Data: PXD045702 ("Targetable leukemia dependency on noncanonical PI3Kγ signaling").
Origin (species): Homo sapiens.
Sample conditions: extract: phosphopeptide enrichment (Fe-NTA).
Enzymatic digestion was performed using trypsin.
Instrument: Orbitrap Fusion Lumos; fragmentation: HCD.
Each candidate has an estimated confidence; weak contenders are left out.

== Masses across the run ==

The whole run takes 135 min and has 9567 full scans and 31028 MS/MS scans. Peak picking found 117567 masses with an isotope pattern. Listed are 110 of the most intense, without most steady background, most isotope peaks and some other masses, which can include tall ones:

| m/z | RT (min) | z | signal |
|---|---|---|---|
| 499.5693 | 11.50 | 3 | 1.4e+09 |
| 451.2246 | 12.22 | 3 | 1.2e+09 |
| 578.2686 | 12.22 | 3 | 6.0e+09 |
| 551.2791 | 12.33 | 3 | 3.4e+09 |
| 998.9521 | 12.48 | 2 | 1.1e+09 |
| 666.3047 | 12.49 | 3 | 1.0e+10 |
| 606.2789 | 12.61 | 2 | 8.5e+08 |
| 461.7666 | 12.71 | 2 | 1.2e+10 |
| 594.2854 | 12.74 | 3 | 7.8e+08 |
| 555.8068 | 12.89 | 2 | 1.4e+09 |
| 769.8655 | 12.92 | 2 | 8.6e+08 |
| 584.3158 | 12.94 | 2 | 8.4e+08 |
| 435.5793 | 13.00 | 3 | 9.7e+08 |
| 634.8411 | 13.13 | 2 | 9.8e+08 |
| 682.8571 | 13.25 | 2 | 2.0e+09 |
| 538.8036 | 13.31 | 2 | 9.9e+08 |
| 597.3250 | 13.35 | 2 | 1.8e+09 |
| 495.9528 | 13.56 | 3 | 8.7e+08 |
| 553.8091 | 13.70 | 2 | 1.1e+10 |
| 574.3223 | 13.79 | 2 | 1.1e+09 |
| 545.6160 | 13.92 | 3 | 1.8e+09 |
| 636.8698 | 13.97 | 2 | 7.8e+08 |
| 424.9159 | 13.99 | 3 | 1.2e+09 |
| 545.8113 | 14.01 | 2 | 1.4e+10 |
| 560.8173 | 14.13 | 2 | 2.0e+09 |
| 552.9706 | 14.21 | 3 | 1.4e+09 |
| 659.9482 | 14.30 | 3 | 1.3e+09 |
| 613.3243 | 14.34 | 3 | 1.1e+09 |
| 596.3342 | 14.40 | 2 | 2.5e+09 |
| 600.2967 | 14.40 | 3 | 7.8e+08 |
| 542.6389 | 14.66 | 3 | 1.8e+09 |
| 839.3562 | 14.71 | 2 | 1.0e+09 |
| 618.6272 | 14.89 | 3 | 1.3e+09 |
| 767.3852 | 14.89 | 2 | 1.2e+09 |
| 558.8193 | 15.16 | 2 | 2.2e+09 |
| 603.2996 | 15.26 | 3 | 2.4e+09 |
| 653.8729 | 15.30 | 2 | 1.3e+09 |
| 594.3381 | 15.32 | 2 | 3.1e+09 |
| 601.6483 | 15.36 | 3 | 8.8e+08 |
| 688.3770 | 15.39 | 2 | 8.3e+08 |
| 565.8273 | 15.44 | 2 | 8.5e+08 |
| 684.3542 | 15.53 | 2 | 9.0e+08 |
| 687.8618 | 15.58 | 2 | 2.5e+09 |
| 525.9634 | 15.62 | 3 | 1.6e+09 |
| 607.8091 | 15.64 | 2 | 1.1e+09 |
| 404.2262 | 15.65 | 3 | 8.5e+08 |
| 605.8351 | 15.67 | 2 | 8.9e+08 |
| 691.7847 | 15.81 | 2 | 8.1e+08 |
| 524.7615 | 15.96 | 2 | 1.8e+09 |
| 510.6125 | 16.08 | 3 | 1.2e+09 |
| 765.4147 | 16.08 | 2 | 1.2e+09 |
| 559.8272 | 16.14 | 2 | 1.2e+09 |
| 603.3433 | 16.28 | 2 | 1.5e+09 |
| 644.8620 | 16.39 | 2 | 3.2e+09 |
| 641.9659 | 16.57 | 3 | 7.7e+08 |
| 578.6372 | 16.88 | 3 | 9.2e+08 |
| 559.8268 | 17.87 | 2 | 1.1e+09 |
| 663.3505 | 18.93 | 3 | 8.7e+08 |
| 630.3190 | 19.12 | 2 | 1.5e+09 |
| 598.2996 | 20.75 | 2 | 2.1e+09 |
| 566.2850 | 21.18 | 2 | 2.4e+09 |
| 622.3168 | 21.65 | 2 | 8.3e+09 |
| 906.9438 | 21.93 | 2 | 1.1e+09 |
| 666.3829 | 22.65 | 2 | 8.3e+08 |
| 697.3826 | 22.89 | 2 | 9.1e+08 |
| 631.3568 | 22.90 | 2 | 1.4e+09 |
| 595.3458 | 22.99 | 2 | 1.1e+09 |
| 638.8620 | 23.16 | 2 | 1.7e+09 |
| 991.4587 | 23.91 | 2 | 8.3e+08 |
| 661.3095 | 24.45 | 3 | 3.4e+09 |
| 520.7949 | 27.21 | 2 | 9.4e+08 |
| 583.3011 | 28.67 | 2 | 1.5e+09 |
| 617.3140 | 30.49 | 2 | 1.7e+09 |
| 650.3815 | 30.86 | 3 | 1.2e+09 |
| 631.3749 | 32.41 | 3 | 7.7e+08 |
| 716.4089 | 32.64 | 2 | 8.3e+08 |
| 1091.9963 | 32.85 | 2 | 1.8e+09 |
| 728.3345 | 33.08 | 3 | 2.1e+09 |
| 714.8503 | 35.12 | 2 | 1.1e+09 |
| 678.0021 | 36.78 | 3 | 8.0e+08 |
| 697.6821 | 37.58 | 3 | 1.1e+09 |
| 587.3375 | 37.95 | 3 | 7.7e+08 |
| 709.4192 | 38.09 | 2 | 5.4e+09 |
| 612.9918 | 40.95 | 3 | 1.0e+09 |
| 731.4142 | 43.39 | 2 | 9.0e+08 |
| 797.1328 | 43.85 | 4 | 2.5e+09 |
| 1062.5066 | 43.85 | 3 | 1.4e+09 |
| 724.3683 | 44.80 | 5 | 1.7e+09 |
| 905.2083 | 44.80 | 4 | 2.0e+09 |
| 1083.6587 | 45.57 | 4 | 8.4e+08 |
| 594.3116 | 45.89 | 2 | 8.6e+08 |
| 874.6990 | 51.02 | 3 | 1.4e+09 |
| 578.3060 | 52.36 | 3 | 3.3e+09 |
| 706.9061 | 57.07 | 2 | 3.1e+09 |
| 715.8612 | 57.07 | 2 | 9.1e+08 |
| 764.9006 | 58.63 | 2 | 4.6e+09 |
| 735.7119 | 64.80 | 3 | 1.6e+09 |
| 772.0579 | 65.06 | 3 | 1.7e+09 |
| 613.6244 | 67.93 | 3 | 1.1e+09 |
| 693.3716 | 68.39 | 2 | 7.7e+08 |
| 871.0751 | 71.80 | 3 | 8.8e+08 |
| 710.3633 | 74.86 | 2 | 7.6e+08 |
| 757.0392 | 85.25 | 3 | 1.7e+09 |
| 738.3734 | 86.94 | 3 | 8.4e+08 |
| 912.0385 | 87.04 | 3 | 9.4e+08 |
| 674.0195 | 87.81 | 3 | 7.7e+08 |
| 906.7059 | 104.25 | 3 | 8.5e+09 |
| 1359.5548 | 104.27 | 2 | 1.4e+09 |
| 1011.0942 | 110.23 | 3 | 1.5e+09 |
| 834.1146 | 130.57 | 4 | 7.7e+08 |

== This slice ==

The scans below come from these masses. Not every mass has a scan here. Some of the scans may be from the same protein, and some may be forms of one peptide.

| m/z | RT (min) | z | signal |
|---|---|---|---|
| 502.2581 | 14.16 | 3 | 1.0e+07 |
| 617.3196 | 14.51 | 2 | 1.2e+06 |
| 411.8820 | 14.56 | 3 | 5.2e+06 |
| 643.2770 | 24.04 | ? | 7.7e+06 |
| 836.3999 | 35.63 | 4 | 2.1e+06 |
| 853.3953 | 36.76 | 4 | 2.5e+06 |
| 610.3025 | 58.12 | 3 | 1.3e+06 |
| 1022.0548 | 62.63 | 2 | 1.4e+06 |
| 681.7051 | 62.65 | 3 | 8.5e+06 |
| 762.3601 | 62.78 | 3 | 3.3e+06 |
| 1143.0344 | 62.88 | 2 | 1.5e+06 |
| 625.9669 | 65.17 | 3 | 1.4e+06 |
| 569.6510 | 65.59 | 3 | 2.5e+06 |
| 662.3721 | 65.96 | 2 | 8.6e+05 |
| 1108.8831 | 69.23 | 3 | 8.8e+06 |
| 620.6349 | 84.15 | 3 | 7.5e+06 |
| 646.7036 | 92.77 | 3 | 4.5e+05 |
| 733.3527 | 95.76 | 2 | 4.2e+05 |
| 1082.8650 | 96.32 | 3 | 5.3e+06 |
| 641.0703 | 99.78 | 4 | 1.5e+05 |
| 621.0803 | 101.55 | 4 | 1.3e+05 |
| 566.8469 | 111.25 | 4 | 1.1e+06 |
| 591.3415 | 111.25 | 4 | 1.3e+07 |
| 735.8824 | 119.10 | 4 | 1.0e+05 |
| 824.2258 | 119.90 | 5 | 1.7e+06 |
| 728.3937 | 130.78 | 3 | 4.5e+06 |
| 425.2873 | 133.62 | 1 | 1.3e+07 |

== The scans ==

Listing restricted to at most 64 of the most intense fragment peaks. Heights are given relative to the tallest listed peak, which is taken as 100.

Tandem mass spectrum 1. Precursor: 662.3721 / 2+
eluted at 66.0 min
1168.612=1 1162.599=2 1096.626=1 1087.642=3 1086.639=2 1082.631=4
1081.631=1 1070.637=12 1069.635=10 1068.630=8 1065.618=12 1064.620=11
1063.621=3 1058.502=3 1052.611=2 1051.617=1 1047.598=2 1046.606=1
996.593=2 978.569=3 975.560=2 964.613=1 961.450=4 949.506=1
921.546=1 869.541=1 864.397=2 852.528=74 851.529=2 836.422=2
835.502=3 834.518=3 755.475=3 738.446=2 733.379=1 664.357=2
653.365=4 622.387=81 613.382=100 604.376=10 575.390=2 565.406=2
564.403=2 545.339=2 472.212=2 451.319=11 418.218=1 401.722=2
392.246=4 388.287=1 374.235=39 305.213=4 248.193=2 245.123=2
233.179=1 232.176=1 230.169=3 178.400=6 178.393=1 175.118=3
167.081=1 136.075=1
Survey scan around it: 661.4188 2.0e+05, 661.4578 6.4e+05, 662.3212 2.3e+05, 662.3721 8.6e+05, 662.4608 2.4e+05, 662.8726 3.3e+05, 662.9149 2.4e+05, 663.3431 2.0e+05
Match: [TMTpro]-S[Phospho]PPLGLISR [secure, 99%]
Protein: Mitogen-activated protein kinase kinase kinase 11 (MAP3K11, Q16584)
Fragment assignments: 613.382 (p-H3PO4++); 852.528 (y8); 653.365 (p-H2O++); 305.213 (intact tag); 175.118 (y1); 835.502 (y8-NH3); 834.518 (y8-H2O); 755.475 (y7); 851.529 (b6-H3PO4); 472.212 (b1); 545.339 (y5); 738.446 (b5-H3PO4); 245.123 (y2-NH3); 836.422 (b5); 949.506 (b6); 964.613 (b7-H3PO4)

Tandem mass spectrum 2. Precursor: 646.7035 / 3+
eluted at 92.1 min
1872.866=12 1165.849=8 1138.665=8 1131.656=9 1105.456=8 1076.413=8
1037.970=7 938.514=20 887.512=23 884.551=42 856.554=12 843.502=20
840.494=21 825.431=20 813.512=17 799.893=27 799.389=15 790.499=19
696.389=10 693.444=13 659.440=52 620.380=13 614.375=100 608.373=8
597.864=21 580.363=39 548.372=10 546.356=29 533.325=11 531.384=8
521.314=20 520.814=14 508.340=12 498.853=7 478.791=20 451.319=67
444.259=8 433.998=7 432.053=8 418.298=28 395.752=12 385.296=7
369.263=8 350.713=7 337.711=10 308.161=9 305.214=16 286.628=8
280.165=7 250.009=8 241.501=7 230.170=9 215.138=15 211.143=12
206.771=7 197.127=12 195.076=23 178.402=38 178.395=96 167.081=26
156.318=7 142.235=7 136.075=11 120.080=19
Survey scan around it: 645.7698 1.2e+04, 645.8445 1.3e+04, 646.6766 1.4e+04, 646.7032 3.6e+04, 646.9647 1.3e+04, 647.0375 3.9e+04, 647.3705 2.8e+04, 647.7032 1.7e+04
Match: [TMTpro]-LQLPGAPS[Phospho]PLEK[TMTpro] [secure, 99%]
Protein: Proline-rich protein 14 (PRR14, Q9BWN1)
Fragment assignments: 451.319 (y1); 659.440 (b3); 884.551 (b6); 580.363 (y2); 546.356 (b2); 418.298 (b1); 478.791 (y6-H3PO4++); 790.499 (y4); 813.512 (b5); 305.214 (intact tag); 693.444 (y3); 856.554 (a6); 395.752 (y4++)

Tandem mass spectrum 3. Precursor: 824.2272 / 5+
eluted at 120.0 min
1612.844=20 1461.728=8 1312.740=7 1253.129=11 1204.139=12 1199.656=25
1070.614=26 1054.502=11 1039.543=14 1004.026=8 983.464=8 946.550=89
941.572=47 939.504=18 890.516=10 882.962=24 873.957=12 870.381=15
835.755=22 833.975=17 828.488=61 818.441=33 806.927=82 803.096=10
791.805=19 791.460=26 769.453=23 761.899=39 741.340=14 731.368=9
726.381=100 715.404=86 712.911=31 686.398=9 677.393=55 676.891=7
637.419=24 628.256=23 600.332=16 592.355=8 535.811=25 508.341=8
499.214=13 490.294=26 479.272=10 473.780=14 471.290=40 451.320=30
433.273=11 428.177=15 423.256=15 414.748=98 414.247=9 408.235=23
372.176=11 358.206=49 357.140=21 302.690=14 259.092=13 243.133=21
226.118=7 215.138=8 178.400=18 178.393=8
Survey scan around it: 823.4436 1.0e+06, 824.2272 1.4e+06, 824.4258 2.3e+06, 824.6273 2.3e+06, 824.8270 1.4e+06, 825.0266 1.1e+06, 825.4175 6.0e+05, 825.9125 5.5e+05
Match: [TMTpro]-GAGPQLLEELDNAPGSDAAELELAPART[Phospho]PPDSVK[TMTpro] [secure, 99%]
Protein: Zinc finger HIT domain-containing protein 2 (ZNHIT2, Q9UHR6)
Fragment assignments: 726.381 (y10++); 946.550 (y6); 715.404 (b5); 828.488 (b6); 677.393 (y10-H3PO4++); 941.572 (b7); 761.899 (y11++); 818.441 (y12++); 712.911 (y11-H3PO4++); 451.320 (y1); 1070.614 (b8); 490.294 (b3); 1199.656 (b9); 637.419 (y3); 882.962 (y13++); 769.453 (y12-H3PO4++); 835.755 (y21+++); 243.133 (internal LE); 357.140 (internal PGSD); 1612.844 (b13); 939.504 (y14++); 833.975 (y13-H3PO4++); 428.177 (internal PGSDA); 473.780 (y6++); 1039.543 (y16++); 499.214 (internal PGSDAA); 259.092 (internal EE); 1204.139 (y21-H3PO4++); 873.957 (y13-H2O++); 372.176 (internal LEE); 433.273 (b2); 1253.129 (y21++); 890.516 (y14-H3PO4++); 1004.026 (y15++); 215.138 (internal LE-CO); 1312.740 (b10); 226.118 (internal PQ)

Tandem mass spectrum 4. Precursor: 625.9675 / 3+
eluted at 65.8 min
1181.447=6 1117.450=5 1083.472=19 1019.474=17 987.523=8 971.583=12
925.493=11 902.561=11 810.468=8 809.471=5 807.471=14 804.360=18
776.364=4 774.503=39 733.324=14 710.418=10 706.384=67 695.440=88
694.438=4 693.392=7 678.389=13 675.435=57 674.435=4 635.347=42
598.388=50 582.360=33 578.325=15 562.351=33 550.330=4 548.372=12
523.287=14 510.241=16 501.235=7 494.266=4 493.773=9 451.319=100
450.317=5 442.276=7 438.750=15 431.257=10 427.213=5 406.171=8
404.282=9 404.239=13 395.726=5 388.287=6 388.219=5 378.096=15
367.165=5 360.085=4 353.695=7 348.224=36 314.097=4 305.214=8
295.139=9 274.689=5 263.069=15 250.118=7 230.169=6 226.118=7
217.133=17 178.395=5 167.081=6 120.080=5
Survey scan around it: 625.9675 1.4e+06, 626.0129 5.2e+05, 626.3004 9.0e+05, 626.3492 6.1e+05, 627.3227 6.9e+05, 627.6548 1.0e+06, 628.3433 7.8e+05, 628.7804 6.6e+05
Match: [TMTpro]-GS[Phospho]FGAM[Oxidation]DDPFK[TMTpro] [secure, 99%]
Protein: Epidermal growth factor receptor substrate 15-like 1 (EPS15L1, Q9UBC2)
Fragment assignments: 451.319 (y1); 695.440 (y3); 706.384 (b5-H3PO4); 598.388 (y2); 635.347 (b4-H3PO4); 348.224 (y3++); 1083.472 (b8-H3PO4); 804.360 (b5); 378.096 (internal M[Oxidation]DD); 263.069 (internal M[Oxidation]D); 578.325 (b3-H3PO4); 733.324 (b4); 925.493 (y5); 431.257 (b2-H3PO4); 305.214 (intact tag); 810.468 (y4); 501.235 (a2); 1181.447 (b8); 1117.450 (b8-CH4SO); 120.080 (imm F); 776.364 (a5)

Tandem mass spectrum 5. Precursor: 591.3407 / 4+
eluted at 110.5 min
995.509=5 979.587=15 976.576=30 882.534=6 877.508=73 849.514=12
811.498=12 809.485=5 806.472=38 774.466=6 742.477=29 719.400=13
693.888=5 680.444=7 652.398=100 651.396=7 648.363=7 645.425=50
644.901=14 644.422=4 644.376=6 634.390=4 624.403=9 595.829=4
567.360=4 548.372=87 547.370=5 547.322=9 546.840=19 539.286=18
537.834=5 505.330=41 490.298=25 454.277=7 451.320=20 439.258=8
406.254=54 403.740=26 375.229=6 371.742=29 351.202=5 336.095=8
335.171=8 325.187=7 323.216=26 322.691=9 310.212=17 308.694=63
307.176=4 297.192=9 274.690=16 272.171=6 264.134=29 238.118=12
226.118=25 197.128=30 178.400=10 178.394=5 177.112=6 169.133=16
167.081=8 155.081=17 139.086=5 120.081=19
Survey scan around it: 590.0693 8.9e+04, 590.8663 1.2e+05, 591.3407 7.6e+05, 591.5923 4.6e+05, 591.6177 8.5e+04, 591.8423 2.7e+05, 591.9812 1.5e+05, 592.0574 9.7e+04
Match: [TMTpro]-TVFPGAVPVLPAS[Phospho]PPPK[TMTpro] [secure, 99%]
Protein: Epidermal growth factor receptor substrate 15-like 1 (EPS15L1, Q9UBC2)
Fragment assignments: 652.398 (b3); 548.372 (y2); 877.508 (b6); 406.254 (y5-H3PO4++); 645.425 (y3); 505.330 (b2); 806.472 (b5); 976.576 (b7); 197.128 (internal VP); 742.477 (y4); 371.742 (y4++); 323.216 (y3++); 490.298 (y7-H3PO4++); 226.118 (internal PGA); 451.320 (y1); 120.081 (imm F); 546.840 (y8-H3PO4++); 539.286 (y7++); 155.081 (internal PG); 310.212 (internal PVL); 274.690 (y2++); 169.133 (internal VP-CO); 979.587 (y7-H3PO4); 644.901 (y10-H3PO4++); 811.498 (y5-H3PO4); 849.514 (a6); 624.403 (a3); 336.095 (internal PAS[Phospho]); 325.187 (internal PGAV); 882.534 (y6-H3PO4); 693.888 (y10++); 595.829 (y8++); 634.390 (b3-H2O)

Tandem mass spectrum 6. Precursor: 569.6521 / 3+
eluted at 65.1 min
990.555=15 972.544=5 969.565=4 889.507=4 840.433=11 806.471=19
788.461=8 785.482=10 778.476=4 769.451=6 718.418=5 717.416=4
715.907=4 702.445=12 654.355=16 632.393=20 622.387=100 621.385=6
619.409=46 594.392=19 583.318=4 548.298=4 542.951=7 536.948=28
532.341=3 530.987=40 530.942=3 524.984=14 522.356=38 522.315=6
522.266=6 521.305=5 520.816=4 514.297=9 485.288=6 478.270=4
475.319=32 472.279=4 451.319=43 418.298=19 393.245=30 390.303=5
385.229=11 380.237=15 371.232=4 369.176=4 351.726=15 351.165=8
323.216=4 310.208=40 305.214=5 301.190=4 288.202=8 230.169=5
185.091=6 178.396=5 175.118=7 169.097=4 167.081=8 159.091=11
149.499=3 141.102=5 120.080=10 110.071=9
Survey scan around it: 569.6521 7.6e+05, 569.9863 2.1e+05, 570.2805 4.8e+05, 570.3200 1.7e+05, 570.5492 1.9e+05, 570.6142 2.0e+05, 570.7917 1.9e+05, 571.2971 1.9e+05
Match: [TMTpro]-IGFPSTT[Phospho]PAK[TMTpro] [probable, 95%]
Protein: CAP-Gly domain-containing linker protein 1 (CLIP1, P30622)
Fragment assignments: 622.387 (b3); 619.409 (y3); 451.319 (y1); 310.208 (y3++); 522.356 (y2); 475.319 (b2); 418.298 (b1); 594.392 (a3); 806.471 (b5); 990.555 (b7-H3PO4); 351.726 (y4-H3PO4++); 702.445 (y4-H3PO4); 120.080 (imm F); 167.081 (internal PS-H2O); 788.461 (b5-H2O); 185.091 (internal PS); 305.214 (intact tag); 141.102 (internal PA-CO); 390.303 (a1); 169.097 (internal PA); 778.476 (a5); 889.507 (b6-H2O)

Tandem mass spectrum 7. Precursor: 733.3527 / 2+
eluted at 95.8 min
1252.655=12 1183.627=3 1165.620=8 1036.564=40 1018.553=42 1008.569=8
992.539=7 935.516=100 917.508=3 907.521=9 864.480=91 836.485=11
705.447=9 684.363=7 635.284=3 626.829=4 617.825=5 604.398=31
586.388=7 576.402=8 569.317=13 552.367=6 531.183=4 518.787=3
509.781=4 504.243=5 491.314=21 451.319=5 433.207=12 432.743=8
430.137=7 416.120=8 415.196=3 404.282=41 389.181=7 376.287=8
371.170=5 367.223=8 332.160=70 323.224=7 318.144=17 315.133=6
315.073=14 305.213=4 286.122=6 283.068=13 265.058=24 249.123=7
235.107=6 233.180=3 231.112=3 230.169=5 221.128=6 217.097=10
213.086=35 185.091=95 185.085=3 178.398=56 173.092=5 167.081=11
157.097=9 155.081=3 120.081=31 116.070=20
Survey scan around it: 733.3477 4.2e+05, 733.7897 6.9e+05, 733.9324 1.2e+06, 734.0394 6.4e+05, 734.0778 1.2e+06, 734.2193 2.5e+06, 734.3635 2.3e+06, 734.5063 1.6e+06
Match: [TMTpro]-VSLEMATFS[Phospho]P [secure, 99%]
Protein: Zinc finger SWIM domain-containing protein 8 (ZSWIM8, A7E2V4)
Fragment assignments: 935.516 (b6); 185.091 (y2-H3PO4); 864.480 (b5); 332.160 (y3-H3PO4); 1018.553 (b7-H2O); 404.282 (b1); 1036.564 (b7); 604.398 (b3); 120.081 (imm F); 265.058 (y2-H2O); 491.314 (b2); 116.070 (y1); 315.073 (internal FS[Phospho]); 283.068 (y2); 1252.655 (b9-H3PO4); 433.207 (y4-H3PO4); 836.485 (a5); 907.521 (a6); 1008.569 (a7); 416.120 (internal TFS[Phospho]); 576.402 (a3); 376.287 (a1); 1165.620 (b8-H2O); 249.123 (internal TF); 684.363 (p-H3PO4++); 586.388 (b3-H2O); 430.137 (y3); 221.128 (internal TF-CO); 504.243 (y5-H3PO4); 173.092 (internal AT); 531.183 (y4); 305.213 (intact tag); 635.284 (y6-H3PO4); 1183.627 (b8); 231.112 (internal TF-H2O); 155.081 (internal AT-H2O); 917.508 (b6-H2O)

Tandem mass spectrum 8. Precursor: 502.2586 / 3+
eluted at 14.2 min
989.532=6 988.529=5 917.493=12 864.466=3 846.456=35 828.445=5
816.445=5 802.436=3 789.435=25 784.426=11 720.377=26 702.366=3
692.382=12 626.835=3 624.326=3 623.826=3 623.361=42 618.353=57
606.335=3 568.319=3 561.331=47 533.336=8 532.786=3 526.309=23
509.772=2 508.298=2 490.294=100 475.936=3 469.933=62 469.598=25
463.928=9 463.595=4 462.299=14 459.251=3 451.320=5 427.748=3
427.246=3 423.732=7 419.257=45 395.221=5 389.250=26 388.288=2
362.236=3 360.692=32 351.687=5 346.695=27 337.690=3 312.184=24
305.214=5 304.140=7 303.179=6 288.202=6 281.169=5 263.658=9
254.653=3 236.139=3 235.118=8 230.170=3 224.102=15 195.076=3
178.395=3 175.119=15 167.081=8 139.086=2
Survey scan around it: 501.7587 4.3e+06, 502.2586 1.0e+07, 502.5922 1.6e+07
Match: no confident match

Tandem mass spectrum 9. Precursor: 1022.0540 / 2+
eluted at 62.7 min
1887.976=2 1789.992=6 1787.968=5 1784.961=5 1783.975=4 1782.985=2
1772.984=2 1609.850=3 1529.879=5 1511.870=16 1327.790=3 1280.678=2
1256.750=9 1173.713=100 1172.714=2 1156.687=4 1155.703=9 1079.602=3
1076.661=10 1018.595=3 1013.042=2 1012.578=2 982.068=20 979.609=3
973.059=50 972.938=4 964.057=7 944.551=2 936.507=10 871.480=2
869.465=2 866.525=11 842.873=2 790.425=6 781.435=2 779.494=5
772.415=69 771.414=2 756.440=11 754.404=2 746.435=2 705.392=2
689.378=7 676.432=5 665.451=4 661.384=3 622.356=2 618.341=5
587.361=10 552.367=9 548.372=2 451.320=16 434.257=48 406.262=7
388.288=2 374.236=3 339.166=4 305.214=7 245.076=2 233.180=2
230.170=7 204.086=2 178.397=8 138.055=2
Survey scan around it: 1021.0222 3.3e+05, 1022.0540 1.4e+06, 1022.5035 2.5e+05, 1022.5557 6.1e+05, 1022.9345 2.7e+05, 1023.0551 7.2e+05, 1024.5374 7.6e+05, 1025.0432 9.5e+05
Match: [TMTpro]-EPSAT[Phospho]PPISNLTK[TMTpro] [secure, 99%]
Protein: CAP-Gly domain-containing linker protein 1 (CLIP1, P30622)
Fragment assignments: 1173.713 (y8); 772.415 (b5-H3PO4); 973.059 (p-H3PO4++); 434.257 (b1); 1511.870 (y12-H3PO4); 451.320 (y1); 866.525 (y5); 756.440 (y12-H3PO4++); 1076.661 (y7); 587.361 (y8++); 1155.703 (y8-H2O); 1256.750 (y9-H3PO4); 552.367 (y2); 305.214 (intact tag); 689.378 (b4); 406.262 (a1); 779.494 (y4); 618.341 (b3); 665.451 (y3); 1156.687 (y8-NH3); 1609.850 (y12); 1327.790 (y10-H3PO4); 1079.602 (b8-H3PO4); 661.384 (a4); 979.609 (y6); 1013.042 (p-H2O++); 622.356 (internal PPISNL); 869.465 (b6-H3PO4); 1280.678 (b10-H3PO4)

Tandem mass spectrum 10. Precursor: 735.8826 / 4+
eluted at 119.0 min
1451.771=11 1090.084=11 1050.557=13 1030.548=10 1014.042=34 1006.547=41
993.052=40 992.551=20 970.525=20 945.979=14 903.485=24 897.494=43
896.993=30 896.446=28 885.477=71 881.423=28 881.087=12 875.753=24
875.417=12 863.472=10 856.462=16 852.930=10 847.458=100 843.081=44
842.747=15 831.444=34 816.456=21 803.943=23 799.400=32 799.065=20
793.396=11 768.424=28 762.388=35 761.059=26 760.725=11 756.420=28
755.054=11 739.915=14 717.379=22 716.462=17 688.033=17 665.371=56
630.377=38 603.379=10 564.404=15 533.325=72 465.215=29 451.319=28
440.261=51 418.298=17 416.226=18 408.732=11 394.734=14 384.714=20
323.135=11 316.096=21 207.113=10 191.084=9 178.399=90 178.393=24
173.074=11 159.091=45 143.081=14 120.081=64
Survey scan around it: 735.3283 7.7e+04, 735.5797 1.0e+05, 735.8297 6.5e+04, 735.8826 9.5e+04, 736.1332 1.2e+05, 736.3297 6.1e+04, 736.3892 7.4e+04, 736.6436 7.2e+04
Match: [TMTpro]-IDPWSFVSAGPRPSPLPS[Phospho]PQPAPR [secure, 99%]
Protein: Mitogen-activated protein kinase kinase kinase 11 (MAP3K11, Q16584)
Fragment assignments: 847.458 (y17-H3PO4++); 533.325 (b2); 885.477 (b5-H2O); 120.081 (imm F); 665.371 (y6); 440.261 (y4); 159.091 (imm W); 897.494 (y18-H3PO4++ M+1); 1006.547 (b16++); 630.377 (b3); 1014.042 (y20-H3PO4++); 831.444 (y8-H3PO4); 896.993 (y18-H3PO4++); 465.215 (y8++); 896.446 (y17++); 768.424 (y15-H3PO4++); 903.485 (b5); 803.943 (y16-H3PO4++); 816.456 (b4); 970.525 (y19-H3PO4++); 416.226 (y8-H3PO4++); 418.298 (b1); 739.915 (y14-H3PO4++); 945.979 (y18++); 1050.557 (b6); 852.930 (y16++)

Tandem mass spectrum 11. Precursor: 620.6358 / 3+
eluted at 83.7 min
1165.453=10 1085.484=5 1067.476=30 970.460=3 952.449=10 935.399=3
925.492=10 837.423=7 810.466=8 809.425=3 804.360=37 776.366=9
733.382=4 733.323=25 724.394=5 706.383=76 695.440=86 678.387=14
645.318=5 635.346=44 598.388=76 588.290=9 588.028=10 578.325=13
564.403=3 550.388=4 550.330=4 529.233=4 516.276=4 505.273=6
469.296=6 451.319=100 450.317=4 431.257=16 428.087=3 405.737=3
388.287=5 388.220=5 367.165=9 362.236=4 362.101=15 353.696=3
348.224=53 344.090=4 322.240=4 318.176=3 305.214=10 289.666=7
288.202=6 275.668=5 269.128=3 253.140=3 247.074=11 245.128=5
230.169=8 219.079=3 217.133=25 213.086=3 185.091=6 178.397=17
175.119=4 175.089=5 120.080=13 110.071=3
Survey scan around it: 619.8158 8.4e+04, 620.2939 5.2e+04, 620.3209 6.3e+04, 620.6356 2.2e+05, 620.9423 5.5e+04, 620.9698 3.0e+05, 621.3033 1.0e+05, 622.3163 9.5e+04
Compared with scan 4, this peptide measures about 16.00 Da lighter. The peaks in common include scan 4's b4, b5, y1, y2, y3, y3++, y4 and y5. Moved by the same mass: scan 4's b8 to 1165.453.
Match: [TMTpro]-GS[Phospho]FGAMDDPFK[TMTpro] [secure, 99%]
Protein: Epidermal growth factor receptor substrate 15-like 1 (EPS15L1, Q9UBC2)
Fragment assignments: 451.319 (y1); 695.440 (y3); 598.388 (y2); 706.383 (b5-H3PO4); 348.224 (y3++); 635.346 (b4-H3PO4); 804.360 (b5); 1067.476 (b8-H3PO4); 733.323 (b4); 217.133 (internal PF-CO); 431.257 (b2-H3PO4); 362.101 (internal MDD); 578.325 (b3-H3PO4); 120.080 (imm F); 247.074 (internal MD); 305.214 (intact tag); 1165.453 (b8); 952.449 (b7-H3PO4); 925.492 (y5); 776.366 (a5); 810.466 (y4); 837.423 (b6-H3PO4); 185.091 (internal DP-CO); 245.128 (internal PF); 362.236 (b1); 529.233 (b2); 405.737 (y4++); 219.079 (internal MD-CO); 935.399 (b6); 213.086 (internal DP)

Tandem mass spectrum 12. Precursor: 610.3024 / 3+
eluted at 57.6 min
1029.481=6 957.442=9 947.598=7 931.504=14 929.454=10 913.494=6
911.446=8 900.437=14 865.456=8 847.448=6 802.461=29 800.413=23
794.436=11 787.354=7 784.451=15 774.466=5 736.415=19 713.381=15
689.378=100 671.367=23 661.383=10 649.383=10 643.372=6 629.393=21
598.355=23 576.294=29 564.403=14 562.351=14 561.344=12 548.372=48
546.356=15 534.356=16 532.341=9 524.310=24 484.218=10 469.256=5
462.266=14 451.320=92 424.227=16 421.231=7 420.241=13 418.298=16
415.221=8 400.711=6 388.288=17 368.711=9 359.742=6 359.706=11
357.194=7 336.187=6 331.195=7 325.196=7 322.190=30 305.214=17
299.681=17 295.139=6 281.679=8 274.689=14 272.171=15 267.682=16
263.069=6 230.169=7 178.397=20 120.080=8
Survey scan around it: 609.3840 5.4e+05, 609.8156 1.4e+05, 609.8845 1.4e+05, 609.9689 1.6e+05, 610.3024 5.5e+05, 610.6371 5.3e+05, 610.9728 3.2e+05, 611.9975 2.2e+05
Match: [TMTpro]-DSS[Phospho]LLESDM[Oxidation]K[TMTpro] [favoured, 65%]; or [TMTpro]-DS[Phospho]SLLESDM[Oxidation]K[TMTpro] [outside chance, 30%]
The peaks do not settle the modification site.
Protein: Nuclear valosin-containing protein-like (NVL, O15381)
Fragment assignments, taking the likeliest candidate: 689.378 (b4-H3PO4); 451.320 (y1); 576.294 (b3-H3PO4); 802.461 (b5-H3PO4); 598.355 (y2); 800.413 (y4); 736.415 (y4-CH4SO); 305.214 (intact tag); 299.681 (y2++); 267.682 (y2-CH4SO++); 534.356 (y2-CH4SO); 713.381 (y3); 931.504 (b6-H3PO4); 900.437 (b5); 420.241 (b1); 929.454 (y5); 649.383 (y3-CH4SO); 368.711 (y4-CH4SO++); 911.446 (y5-H2O); 865.456 (y5-CH4SO); 357.194 (y3++); 787.354 (b4); 325.196 (y3-CH4SO++); 1029.481 (b6); 400.711 (y4++); 263.069 (internal DM[Oxidation])

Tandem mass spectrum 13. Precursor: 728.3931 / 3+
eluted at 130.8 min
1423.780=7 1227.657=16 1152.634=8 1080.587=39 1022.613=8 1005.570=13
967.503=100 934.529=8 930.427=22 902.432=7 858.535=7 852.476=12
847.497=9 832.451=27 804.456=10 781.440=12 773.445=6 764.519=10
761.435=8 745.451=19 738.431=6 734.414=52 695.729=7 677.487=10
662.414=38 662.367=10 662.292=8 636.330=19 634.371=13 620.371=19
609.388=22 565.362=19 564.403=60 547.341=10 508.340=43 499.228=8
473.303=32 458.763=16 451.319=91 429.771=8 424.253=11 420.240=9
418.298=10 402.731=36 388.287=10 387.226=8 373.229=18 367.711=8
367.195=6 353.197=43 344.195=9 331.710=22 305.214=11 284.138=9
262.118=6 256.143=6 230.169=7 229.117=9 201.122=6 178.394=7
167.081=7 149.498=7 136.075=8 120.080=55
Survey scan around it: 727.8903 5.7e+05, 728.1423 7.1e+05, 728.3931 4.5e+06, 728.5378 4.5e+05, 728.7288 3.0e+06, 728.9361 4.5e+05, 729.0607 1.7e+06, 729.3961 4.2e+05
Match: [TMTpro]-LESFADIFLT[Phospho]PNK[TMTpro] [secure, 99%]
Protein: Proline-rich protein 14 (PRR14, Q9BWN1)
Fragment assignments: 967.503 (b6); 451.319 (y1); 120.080 (imm F); 1080.587 (b7); 662.414 (y3); 331.710 (y3++); 745.451 (y4-H3PO4); 565.362 (y2); 373.229 (y4-H3PO4++); 1227.657 (b8); 634.371 (b3); 852.476 (b5); 781.440 (b4); 305.214 (intact tag); 547.341 (b2); 418.298 (b1); 229.117 (internal DI); 429.771 (y5-H3PO4++); 695.729 (p-H3PO4+++); 858.535 (y5-H3PO4); 1423.780 (b10-H3PO4); 201.122 (internal DI-CO)

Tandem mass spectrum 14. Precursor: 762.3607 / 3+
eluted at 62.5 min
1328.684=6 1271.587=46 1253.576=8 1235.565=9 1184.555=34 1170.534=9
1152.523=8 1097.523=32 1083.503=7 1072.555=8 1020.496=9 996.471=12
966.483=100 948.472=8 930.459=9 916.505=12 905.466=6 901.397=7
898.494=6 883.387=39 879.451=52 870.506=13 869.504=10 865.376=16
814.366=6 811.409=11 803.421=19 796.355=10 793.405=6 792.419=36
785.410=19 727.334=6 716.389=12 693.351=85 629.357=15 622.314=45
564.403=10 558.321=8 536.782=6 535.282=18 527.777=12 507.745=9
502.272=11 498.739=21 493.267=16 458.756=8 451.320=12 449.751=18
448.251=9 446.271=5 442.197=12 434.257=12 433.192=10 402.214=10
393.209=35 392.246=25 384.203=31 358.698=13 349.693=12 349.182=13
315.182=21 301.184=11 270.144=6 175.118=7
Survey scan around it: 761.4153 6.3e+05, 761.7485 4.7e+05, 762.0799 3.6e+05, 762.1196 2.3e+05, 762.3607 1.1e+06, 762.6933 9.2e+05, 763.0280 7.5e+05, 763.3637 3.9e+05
Match: [TMTpro]-SPS[Phospho]ASSLSSMSSVASSVSSR [probable, 95%]
Protein: CAP-Gly domain-containing linker protein 1 (CLIP1, P30622)
Fragment assignments: 966.483 (y10); 693.351 (y7); 879.451 (y9); 1271.587 (y13); 622.314 (y6); 883.387 (b6-H2O); 792.419 (y8); 1184.555 (y12); 1097.523 (y11); 392.246 (b1); 803.421 (b6-H3PO4); 535.282 (y5); 629.357 (b4-H3PO4); 349.182 (y3); 716.389 (b5-H3PO4); 916.505 (b7-H3PO4); 996.471 (b7-H2O); 796.355 (b5-H2O); 1170.534 (b9-H2O); 448.251 (y4); 558.321 (b3-H3PO4); 1253.576 (y13-H2O); 948.472 (y10-H2O); 1083.503 (b8-H2O); 901.397 (b6); 175.118 (y1); 814.366 (b5); 727.334 (b4)

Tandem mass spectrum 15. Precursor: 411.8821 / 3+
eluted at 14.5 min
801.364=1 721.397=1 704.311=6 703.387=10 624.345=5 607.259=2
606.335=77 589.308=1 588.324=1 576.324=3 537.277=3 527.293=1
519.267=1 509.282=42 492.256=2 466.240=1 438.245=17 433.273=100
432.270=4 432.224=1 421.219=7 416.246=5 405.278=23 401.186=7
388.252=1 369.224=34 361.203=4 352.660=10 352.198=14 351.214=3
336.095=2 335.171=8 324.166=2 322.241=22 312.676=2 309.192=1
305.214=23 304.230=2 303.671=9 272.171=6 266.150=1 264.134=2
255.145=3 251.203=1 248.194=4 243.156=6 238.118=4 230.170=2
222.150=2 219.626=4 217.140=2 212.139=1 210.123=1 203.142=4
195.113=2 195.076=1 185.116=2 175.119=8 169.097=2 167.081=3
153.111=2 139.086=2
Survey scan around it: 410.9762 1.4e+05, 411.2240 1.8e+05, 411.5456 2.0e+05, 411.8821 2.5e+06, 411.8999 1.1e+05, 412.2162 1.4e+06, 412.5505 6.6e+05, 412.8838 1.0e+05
Match: [TMTpro]-QPPAS[Phospho]PPR [secure, 99%]
Protein: Proline-rich protein 14 (PRR14, Q9BWN1)
Fragment assignments: 433.273 (b1); 606.335 (y6-H3PO4); 509.282 (y5-H3PO4); 369.224 (y3); 305.214 (intact tag); 405.278 (a1); 438.245 (y4-H3PO4); 352.198 (y3-NH3); 352.660 (y6++); 703.387 (y7-H3PO4); 303.671 (y6-H3PO4++); 175.119 (y1); 401.186 (y7++); 704.311 (y6); 272.171 (y2); 219.626 (y4-H3PO4++); 255.145 (y2-NH3); 351.214 (y3-H2O); 185.116 (y3++); 169.097 (internal PA); 607.259 (y5); 195.113 (internal PP); 336.095 (internal PAS[Phospho]); 266.150 (internal PPA); 801.364 (y7)

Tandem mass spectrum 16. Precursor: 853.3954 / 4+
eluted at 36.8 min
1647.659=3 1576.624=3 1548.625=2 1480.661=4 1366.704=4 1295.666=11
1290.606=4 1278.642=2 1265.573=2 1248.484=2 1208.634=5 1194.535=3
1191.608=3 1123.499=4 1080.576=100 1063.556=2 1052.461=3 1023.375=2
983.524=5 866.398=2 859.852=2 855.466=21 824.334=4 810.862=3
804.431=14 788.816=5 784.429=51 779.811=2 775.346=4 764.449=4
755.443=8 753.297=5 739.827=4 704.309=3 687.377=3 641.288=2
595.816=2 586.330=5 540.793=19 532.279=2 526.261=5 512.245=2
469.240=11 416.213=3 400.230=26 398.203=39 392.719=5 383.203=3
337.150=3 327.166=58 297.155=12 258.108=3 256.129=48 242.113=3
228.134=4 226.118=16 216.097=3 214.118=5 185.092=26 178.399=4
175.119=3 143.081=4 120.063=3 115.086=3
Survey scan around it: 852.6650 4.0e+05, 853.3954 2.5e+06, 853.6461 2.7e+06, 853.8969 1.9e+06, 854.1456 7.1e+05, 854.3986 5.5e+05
Match: [Acetyl]-AAAAAAGSGT[Phospho]PREEEGPAGEAAASQPQAPTSVPGAR [favoured, 70%]; or [Acetyl]-AAAAAAGS[Phospho]GTPREEEGPAGEAAASQPQAPTSVPGAR [outside chance, 30%]
The peaks do not settle the modification site.
Protein: DNA polymerase epsilon subunit 4 (POLE4, Q9NR33)
Fragment assignments, taking the likeliest candidate: 1080.576 (y11); 327.166 (b4); 784.429 (y8); 256.129 (b3); 398.203 (b5); 400.230 (y4); 185.092 (b2); 855.466 (y9); 540.793 (y11++); 226.118 (internal QP); 297.155 (internal PQA); 469.240 (b6); 1295.666 (y13); 1208.634 (y12); 983.524 (y10); 214.118 (internal AAA); 392.719 (y8++); 586.330 (y6); 526.261 (b7); 1366.704 (y14); 228.134 (a3); 143.081 (internal AA); 687.377 (y7); 383.203 (y4-NH3); 1191.608 (y12-NH3); 258.108 (internal AGE); 115.086 (internal AA-CO); 216.097 (internal SQ); 175.119 (y1); 532.279 (y11-NH3++); 595.816 (y12-H2O++); 1548.625 (b16); 1063.556 (y11-NH3); 641.288 (internal PREEE); 512.245 (internal PREE); 1278.642 (y13-NH3)

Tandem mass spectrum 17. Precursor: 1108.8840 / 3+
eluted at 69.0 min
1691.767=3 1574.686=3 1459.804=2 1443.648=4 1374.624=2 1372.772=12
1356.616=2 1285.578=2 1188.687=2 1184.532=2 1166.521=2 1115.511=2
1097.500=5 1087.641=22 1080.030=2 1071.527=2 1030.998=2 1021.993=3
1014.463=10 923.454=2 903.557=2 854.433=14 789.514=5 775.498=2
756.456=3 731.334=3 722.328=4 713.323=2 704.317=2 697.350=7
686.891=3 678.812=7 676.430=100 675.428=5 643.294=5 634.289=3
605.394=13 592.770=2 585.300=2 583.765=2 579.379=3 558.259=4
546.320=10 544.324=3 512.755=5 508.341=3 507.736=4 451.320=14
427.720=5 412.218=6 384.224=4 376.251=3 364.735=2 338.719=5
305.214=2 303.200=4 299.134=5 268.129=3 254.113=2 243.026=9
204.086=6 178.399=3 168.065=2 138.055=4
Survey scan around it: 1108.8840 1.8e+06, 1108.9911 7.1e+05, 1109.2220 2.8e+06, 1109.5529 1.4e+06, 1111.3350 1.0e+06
Match: [TMTpro]-ATS[Phospho]PLC[Carbamidomethyl]TSTASMVSSSPSTPSNIPQK[TMTpro] [probable, 90%]; or [TMTpro]-AT[Phospho]SPLC[Carbamidomethyl]TSTASMVSSSPSTPSNIPQK[TMTpro] [outside chance, 5%]
The peaks do not settle the modification site.
Protein: CAP-Gly domain-containing linker protein 1 (CLIP1, P30622)
Fragment assignments, taking the likeliest candidate: 676.430 (y3); 1087.641 (y7); 854.433 (b5); 451.320 (y1); 1372.772 (y10); 1014.463 (b6); 546.320 (b3-H3PO4); 412.218 (internal PSNI); 299.134 (internal PSN); 789.514 (y4); 338.719 (y3++); 1097.500 (b7-H2O); 1443.648 (b11-H2O); 376.251 (b1); 686.891 (y10++); 579.379 (y2); 756.456 (b5-H3PO4); 1574.686 (b12-H2O); 544.324 (y7++); 1691.767 (b13); 1356.616 (b10-H2O); 305.214 (intact tag); 903.557 (y5); 1188.687 (y8); 1184.532 (b8-H2O); 1115.511 (b7); 1285.578 (b9-H2O); 1374.624 (b10); 1459.804 (y11)

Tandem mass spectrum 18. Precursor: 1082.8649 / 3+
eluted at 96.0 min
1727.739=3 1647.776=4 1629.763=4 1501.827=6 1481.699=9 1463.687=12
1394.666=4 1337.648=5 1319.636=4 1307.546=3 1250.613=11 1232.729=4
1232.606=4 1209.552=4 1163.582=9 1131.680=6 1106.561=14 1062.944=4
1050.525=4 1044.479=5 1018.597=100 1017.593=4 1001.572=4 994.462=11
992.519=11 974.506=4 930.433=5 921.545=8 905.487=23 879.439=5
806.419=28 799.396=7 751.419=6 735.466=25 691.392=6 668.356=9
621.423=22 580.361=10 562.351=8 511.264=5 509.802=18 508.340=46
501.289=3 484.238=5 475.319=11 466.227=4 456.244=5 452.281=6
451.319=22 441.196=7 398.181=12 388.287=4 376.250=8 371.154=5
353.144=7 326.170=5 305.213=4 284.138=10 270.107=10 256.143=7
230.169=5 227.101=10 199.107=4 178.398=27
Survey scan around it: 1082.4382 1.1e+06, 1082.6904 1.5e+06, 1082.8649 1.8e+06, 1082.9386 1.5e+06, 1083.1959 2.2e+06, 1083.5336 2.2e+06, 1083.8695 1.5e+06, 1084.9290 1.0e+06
Match: [TMTpro]-AVSEDVSNGSSGSPS[Phospho]PGDTLPWNLGK[TMTpro] [favoured, 75%]; or [TMTpro]-AVSEDVSNGSSGS[Phospho]PSPGDTLPWNLGK[TMTpro] [outside chance, 25%]
The peaks do not settle the modification site.
Protein: Isoform 2 of Plectin (PLEC, Q15149-2) (or a close relative)
Fragment assignments, taking the likeliest candidate: 1018.597 (y6); 508.340 (y2); 806.419 (b5); 735.466 (y4); 905.487 (b6); 451.319 (y1); 621.423 (y3); 509.802 (y6++); 1106.561 (b8); 398.181 (internal PWN); 1463.687 (b13-H2O); 992.519 (b7); 1250.613 (b10); 475.319 (b2); 284.138 (internal PW); 270.107 (internal PGD); 1481.699 (b13); 1163.582 (b9); 376.250 (b1); 562.351 (b3); 921.545 (y5); 256.143 (internal PW-CO); 751.419 (y11++); 1131.680 (y7); 691.392 (b4); 1501.827 (y11); 511.264 (internal LPWN); 1337.648 (b11); 484.238 (internal PGDTL); 371.154 (internal PGDT); 1001.572 (y6-NH3); 305.213 (intact tag); 1232.729 (y8); 1232.606 (b10-H2O); 1394.666 (b12); 1319.636 (b11-H2O); 1647.776 (b15-H3PO4); 974.506 (b7-H2O); 501.289 (y6-NH3++); 1727.739 (b15-H2O)

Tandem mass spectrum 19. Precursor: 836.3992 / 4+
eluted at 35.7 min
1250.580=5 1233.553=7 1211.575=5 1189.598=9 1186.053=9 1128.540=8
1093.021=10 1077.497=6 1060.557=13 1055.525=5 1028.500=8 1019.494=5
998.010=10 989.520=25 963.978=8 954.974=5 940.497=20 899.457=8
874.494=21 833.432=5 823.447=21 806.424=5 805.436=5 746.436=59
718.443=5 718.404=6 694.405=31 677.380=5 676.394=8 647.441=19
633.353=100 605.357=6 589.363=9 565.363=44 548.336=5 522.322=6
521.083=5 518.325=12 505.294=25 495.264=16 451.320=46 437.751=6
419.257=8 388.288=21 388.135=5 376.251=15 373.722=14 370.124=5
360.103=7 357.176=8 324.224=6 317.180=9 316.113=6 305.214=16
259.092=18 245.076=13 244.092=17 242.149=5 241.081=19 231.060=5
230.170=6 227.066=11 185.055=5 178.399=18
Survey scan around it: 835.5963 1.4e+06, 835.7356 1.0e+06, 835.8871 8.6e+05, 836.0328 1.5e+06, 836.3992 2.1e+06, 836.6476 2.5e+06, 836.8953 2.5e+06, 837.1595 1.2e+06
Match: [TMTpro]-AEQLQDAEEEK[TMTpro]DDS[Phospho]NEEENK[TMTpro] [secure, 99%]
Protein: Thioredoxin-related transmembrane protein 4 (TMX4, Q9H1E5)
Fragment assignments: 633.353 (b3); 746.436 (b4); 451.320 (y1); 565.363 (y2); 694.405 (y3); 989.520 (b6); 505.294 (b2); 823.447 (y4); 874.494 (b5); 940.497 (b11++); 241.081 (internal EE-H2O); 259.092 (internal EE); 244.092 (internal QD); 305.214 (intact tag); 376.251 (b1); 1060.557 (b7); 998.010 (b12++); 1093.021 (y13-H3PO4++); 1189.598 (b8); 1186.053 (y15-H3PO4++); 899.457 (y10-H3PO4++); 676.394 (y3-H2O); 1028.500 (y12-H3PO4++); 963.978 (y11-H3PO4++); 357.176 (internal LQD); 1128.540 (y14-H3PO4++); 1077.497 (y12++); 605.357 (a3); 316.113 (internal DAE); 231.060 (internal DD); 548.336 (y2-NH3); 388.135 (internal EEE); 1055.525 (b13++); 242.149 (internal QL); 806.424 (y4-NH3); 677.380 (y3-NH3); 1250.580 (y8-H3PO4); 370.124 (internal EEE-H2O); 718.443 (a4); 1211.575 (b16-H3PO4++); 805.436 (y4-H2O)

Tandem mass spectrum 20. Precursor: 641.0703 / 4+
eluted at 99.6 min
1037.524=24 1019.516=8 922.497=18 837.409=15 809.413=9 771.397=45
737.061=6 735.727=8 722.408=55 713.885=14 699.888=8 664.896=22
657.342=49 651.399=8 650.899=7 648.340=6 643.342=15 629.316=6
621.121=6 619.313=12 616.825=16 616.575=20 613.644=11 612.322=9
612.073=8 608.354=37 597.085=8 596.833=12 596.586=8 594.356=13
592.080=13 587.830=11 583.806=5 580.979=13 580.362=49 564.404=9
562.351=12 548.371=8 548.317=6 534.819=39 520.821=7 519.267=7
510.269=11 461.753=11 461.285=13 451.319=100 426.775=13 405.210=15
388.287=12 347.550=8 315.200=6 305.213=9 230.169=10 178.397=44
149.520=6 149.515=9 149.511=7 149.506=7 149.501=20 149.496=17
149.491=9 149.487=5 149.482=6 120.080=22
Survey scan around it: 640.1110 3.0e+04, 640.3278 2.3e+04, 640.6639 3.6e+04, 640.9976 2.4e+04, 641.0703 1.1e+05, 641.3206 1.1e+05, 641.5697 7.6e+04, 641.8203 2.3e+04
Match: [TMTpro]-K[TMTpro]DS[Phospho]FFLDLS[Phospho]C[Carbamidomethyl]EK[TMTpro] [secure, 99%]
Protein: Nuclear valosin-containing protein-like (NVL, O15381)
Fragment assignments: 451.319 (y1); 722.408 (b7-H3PO4++); 580.362 (y2); 657.342 (b5++); 771.397 (b7++); 534.819 (b4-H3PO4++); 608.354 (b5-H3PO4++); 1037.524 (y6-H3PO4); 664.896 (b6-H3PO4++); 120.080 (imm F); 616.575 (p-H3PO4++++); 922.497 (y5-H3PO4); 616.825 (p-H3PO4++++ M+1); 405.210 (y4-H3PO4++); 713.885 (b6++); 461.285 (b3-H3PO4++); 426.775 (b2++); 562.351 (y2-H2O); 461.753 (y5-H3PO4++); 510.269 (b3++); 809.413 (y4-H3PO4); 305.213 (intact tag); 519.267 (y6-H3PO4++); 648.340 (b5-H2O++); 583.806 (b4++)

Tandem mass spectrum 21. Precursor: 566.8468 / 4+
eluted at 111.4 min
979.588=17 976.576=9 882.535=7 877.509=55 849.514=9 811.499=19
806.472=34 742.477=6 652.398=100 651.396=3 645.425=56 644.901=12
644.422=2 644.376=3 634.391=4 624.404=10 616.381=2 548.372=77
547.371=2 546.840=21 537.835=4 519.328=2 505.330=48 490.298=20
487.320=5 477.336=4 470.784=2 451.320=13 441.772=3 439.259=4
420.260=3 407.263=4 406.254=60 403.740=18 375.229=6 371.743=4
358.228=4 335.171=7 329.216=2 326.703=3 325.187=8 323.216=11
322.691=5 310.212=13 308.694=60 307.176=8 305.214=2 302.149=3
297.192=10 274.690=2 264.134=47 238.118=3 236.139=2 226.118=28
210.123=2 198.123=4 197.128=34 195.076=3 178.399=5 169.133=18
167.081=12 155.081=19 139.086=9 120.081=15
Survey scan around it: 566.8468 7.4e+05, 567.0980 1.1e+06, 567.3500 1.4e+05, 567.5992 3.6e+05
Compared with scan 5, this peptide measures about 97.98 Da lighter. Recurring here: scan 5's b7, y1, y2, y2++, y3, y3++, y4 and y4++. Shifted by that mass, divided by the ion's charge: that scan's y7++ to 490.298, y8++ to 546.840, y10++ to 644.901.
Match: [TMTpro]-TVFPGAVPVLPAS[Dehydrated]PPPK[TMTpro] [probable, 90%]
Protein: Epidermal growth factor receptor substrate 15-like 1 (EPS15L1, Q9UBC2)
Fragment assignments: 652.398 (b3); 548.372 (y2); 406.254 (y5++); 645.425 (y3); 877.509 (b6); 505.330 (b2); 264.134 (internal S[Dehydrated]PP); 197.128 (internal VP); 806.472 (b5); 226.118 (internal PGA); 546.840 (y8++); 490.298 (y7++); 155.081 (internal PG); 811.499 (y5); 169.133 (internal VP-CO); 979.588 (y7); 120.081 (imm F); 310.212 (internal PVL); 451.320 (y1); 167.081 (internal S[Dehydrated]P); 644.901 (y10++); 323.216 (y3++); 624.404 (a3); 976.576 (b7); 849.514 (a6); 139.086 (internal S[Dehydrated]P-CO); 325.187 (internal PGAV); 335.171 (internal PAS[Dehydrated]P); 882.535 (y6); 742.477 (y4); 487.320 (b2-H2O); 634.391 (b3-H2O); 477.336 (a2); 371.743 (y4++); 537.835 (y8-H2O++); 407.263 (internal PVLP); 441.772 (y6++); 302.149 (internal FPG); 238.118 (internal PAS[Dehydrated]); 274.690 (y2++); 305.214 (intact tag)

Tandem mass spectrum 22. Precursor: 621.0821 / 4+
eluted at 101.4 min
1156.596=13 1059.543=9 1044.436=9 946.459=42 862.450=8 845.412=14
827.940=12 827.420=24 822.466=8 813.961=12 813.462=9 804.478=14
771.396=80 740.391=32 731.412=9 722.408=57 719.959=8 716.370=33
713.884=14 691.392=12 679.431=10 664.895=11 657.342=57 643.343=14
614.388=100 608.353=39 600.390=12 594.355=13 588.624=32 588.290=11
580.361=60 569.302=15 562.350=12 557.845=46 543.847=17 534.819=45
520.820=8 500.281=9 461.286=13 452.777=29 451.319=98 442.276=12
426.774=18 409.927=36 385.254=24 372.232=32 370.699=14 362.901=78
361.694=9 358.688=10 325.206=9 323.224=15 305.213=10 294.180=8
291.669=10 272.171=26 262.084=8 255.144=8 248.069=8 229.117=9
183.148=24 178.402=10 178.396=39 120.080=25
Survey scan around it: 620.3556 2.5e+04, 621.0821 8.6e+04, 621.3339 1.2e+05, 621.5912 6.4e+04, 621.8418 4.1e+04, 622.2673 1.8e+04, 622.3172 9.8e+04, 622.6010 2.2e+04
Compared with scan 20, the neutral mass is about 79.95 Da lighter. The peaks in common include that scan's b2++, b5++, b6++, b7++, y1 and y2.
Match: [TMTpro]-K[TMTpro]DS[Phospho]FFLDLSC[Carbamidomethyl]EK[TMTpro] [probable, 90%]
Protein: Nuclear valosin-containing protein-like (NVL, O15381)
Fragment assignments: 451.319 (y1); 771.396 (b7++); 580.361 (y2); 722.408 (b7-H3PO4++); 657.342 (b5++); 534.819 (b4-H3PO4++); 608.353 (b5-H3PO4++); 740.391 (y3); 120.080 (imm F); 827.420 (y4); 426.774 (b2++); 370.699 (y3++); 713.884 (b6++); 461.286 (b3-H3PO4++); 827.940 (b8++); 562.350 (y2-H2O); 664.895 (b6-H3PO4++); 305.213 (intact tag); 229.117 (internal LD); 361.694 (y3-H2O++); 862.450 (b9-H2O++); 822.466 (b9-H3PO4++); 248.069 (internal SC[Carbamidomethyl])

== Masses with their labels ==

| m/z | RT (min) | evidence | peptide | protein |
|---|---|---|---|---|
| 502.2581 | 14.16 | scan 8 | unknown | - |
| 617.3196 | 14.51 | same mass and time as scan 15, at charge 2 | [TMTpro]-QPPAS[Phospho]PPR | PRR14 |
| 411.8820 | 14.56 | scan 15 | [TMTpro]-QPPAS[Phospho]PPR | PRR14 |
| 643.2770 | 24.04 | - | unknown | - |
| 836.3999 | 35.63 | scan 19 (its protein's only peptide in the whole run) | [TMTpro]-AEQLQDAEEEK[TMTpro]DDS[Phospho]NEEENK[TMTpro] | TMX4 (rests on one peptide) |
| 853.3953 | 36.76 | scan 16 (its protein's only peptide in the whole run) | [Acetyl]-AAAAAAGSGT[Phospho]PREEEGPAGEAAASQPQAPTSVPGAR (site uncertain) | POLE4 (rests on one peptide) |
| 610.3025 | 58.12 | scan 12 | [TMTpro]-DSS[Phospho]LLESDM[Oxidation]K[TMTpro] (site uncertain) | NVL |
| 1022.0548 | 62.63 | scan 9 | [TMTpro]-EPSAT[Phospho]PPISNLTK[TMTpro] | CLIP1 |
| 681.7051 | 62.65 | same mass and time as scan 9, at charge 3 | [TMTpro]-EPSAT[Phospho]PPISNLTK[TMTpro] | CLIP1 |
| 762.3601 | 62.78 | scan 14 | [TMTpro]-SPS[Phospho]ASSLSSMSSVASSVSSR | CLIP1 |
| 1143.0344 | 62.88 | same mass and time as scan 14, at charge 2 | [TMTpro]-SPS[Phospho]ASSLSSMSSVASSVSSR | CLIP1 |
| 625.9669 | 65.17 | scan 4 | [TMTpro]-GS[Phospho]FGAM[Oxidation]DDPFK[TMTpro] | EPS15L1 |
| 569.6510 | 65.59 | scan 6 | [TMTpro]-IGFPSTT[Phospho]PAK[TMTpro] | CLIP1 |
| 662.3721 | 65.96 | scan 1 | [TMTpro]-S[Phospho]PPLGLISR | MAP3K11 |
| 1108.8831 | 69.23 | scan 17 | [TMTpro]-ATS[Phospho]PLC[Carbamidomethyl]TSTASMVSSSPSTPSNIPQK[TMTpro] (site uncertain) | CLIP1 |
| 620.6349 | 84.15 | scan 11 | [TMTpro]-GS[Phospho]FGAMDDPFK[TMTpro] | EPS15L1 |
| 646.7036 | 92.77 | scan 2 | [TMTpro]-LQLPGAPS[Phospho]PLEK[TMTpro] | PRR14 |
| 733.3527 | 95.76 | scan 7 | [TMTpro]-VSLEMATFS[Phospho]P | ZSWIM8 |
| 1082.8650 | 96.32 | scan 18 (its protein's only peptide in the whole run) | [TMTpro]-AVSEDVSNGSSGSPS[Phospho]PGDTLPWNLGK[TMTpro] (site uncertain) | PLEC (or a close relative) (rests on one peptide) |
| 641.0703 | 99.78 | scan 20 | [TMTpro]-K[TMTpro]DS[Phospho]FFLDLS[Phospho]C[Carbamidomethyl]EK[TMTpro] | NVL |
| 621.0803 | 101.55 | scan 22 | [TMTpro]-K[TMTpro]DS[Phospho]FFLDLSC[Carbamidomethyl]EK[TMTpro] | NVL |
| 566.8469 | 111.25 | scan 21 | [TMTpro]-TVFPGAVPVLPAS[Dehydrated]PPPK[TMTpro] | EPS15L1 |
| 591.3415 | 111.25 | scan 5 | [TMTpro]-TVFPGAVPVLPAS[Phospho]PPPK[TMTpro] | EPS15L1 |
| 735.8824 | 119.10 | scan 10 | [TMTpro]-IDPWSFVSAGPRPSPLPS[Phospho]PQPAPR | MAP3K11 |
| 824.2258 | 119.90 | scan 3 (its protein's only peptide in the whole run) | [TMTpro]-GAGPQLLEELDNAPGSDAAELELAPART[Phospho]PPDSVK[TMTpro] | ZNHIT2 (rests on one peptide) |
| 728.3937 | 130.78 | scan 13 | [TMTpro]-LESFADIFLT[Phospho]PNK[TMTpro] | PRR14 |
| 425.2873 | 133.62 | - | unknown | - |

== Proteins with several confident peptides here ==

- Scans 1 and 10: 2 peptides of Mitogen-activated protein kinase kinase kinase 11 (MAP3K11, Q16584). These scans cover residues 758-766 and 776-799 of its 847 residues.
- Scans 2, 13 and 15: 3 peptides of Proline-rich protein 14 (PRR14, Q9BWN1). These scans cover residues 35-46, 89-96 and 257-269 of its 585 residues.
- Scans 4, 5, 11 and 21: 2 peptides of Epidermal growth factor receptor substrate 15-like 1 (EPS15L1, Q9UBC2). These scans cover residues 217-233 and 592-602 of its 864 residues.
- Scans 6, 9, 14 and 17: 4 peptides of CAP-Gly domain-containing linker protein 1 (CLIP1, P30622). These scans cover residues 145-170, 178-190, 281-290 and 310-329 of its 1438 residues.
- Scans 12, 20 and 22: 2 peptides of Nuclear valosin-containing protein-like (NVL, O15381). These scans cover residues 183-194 and 209-218 of its 856 residues.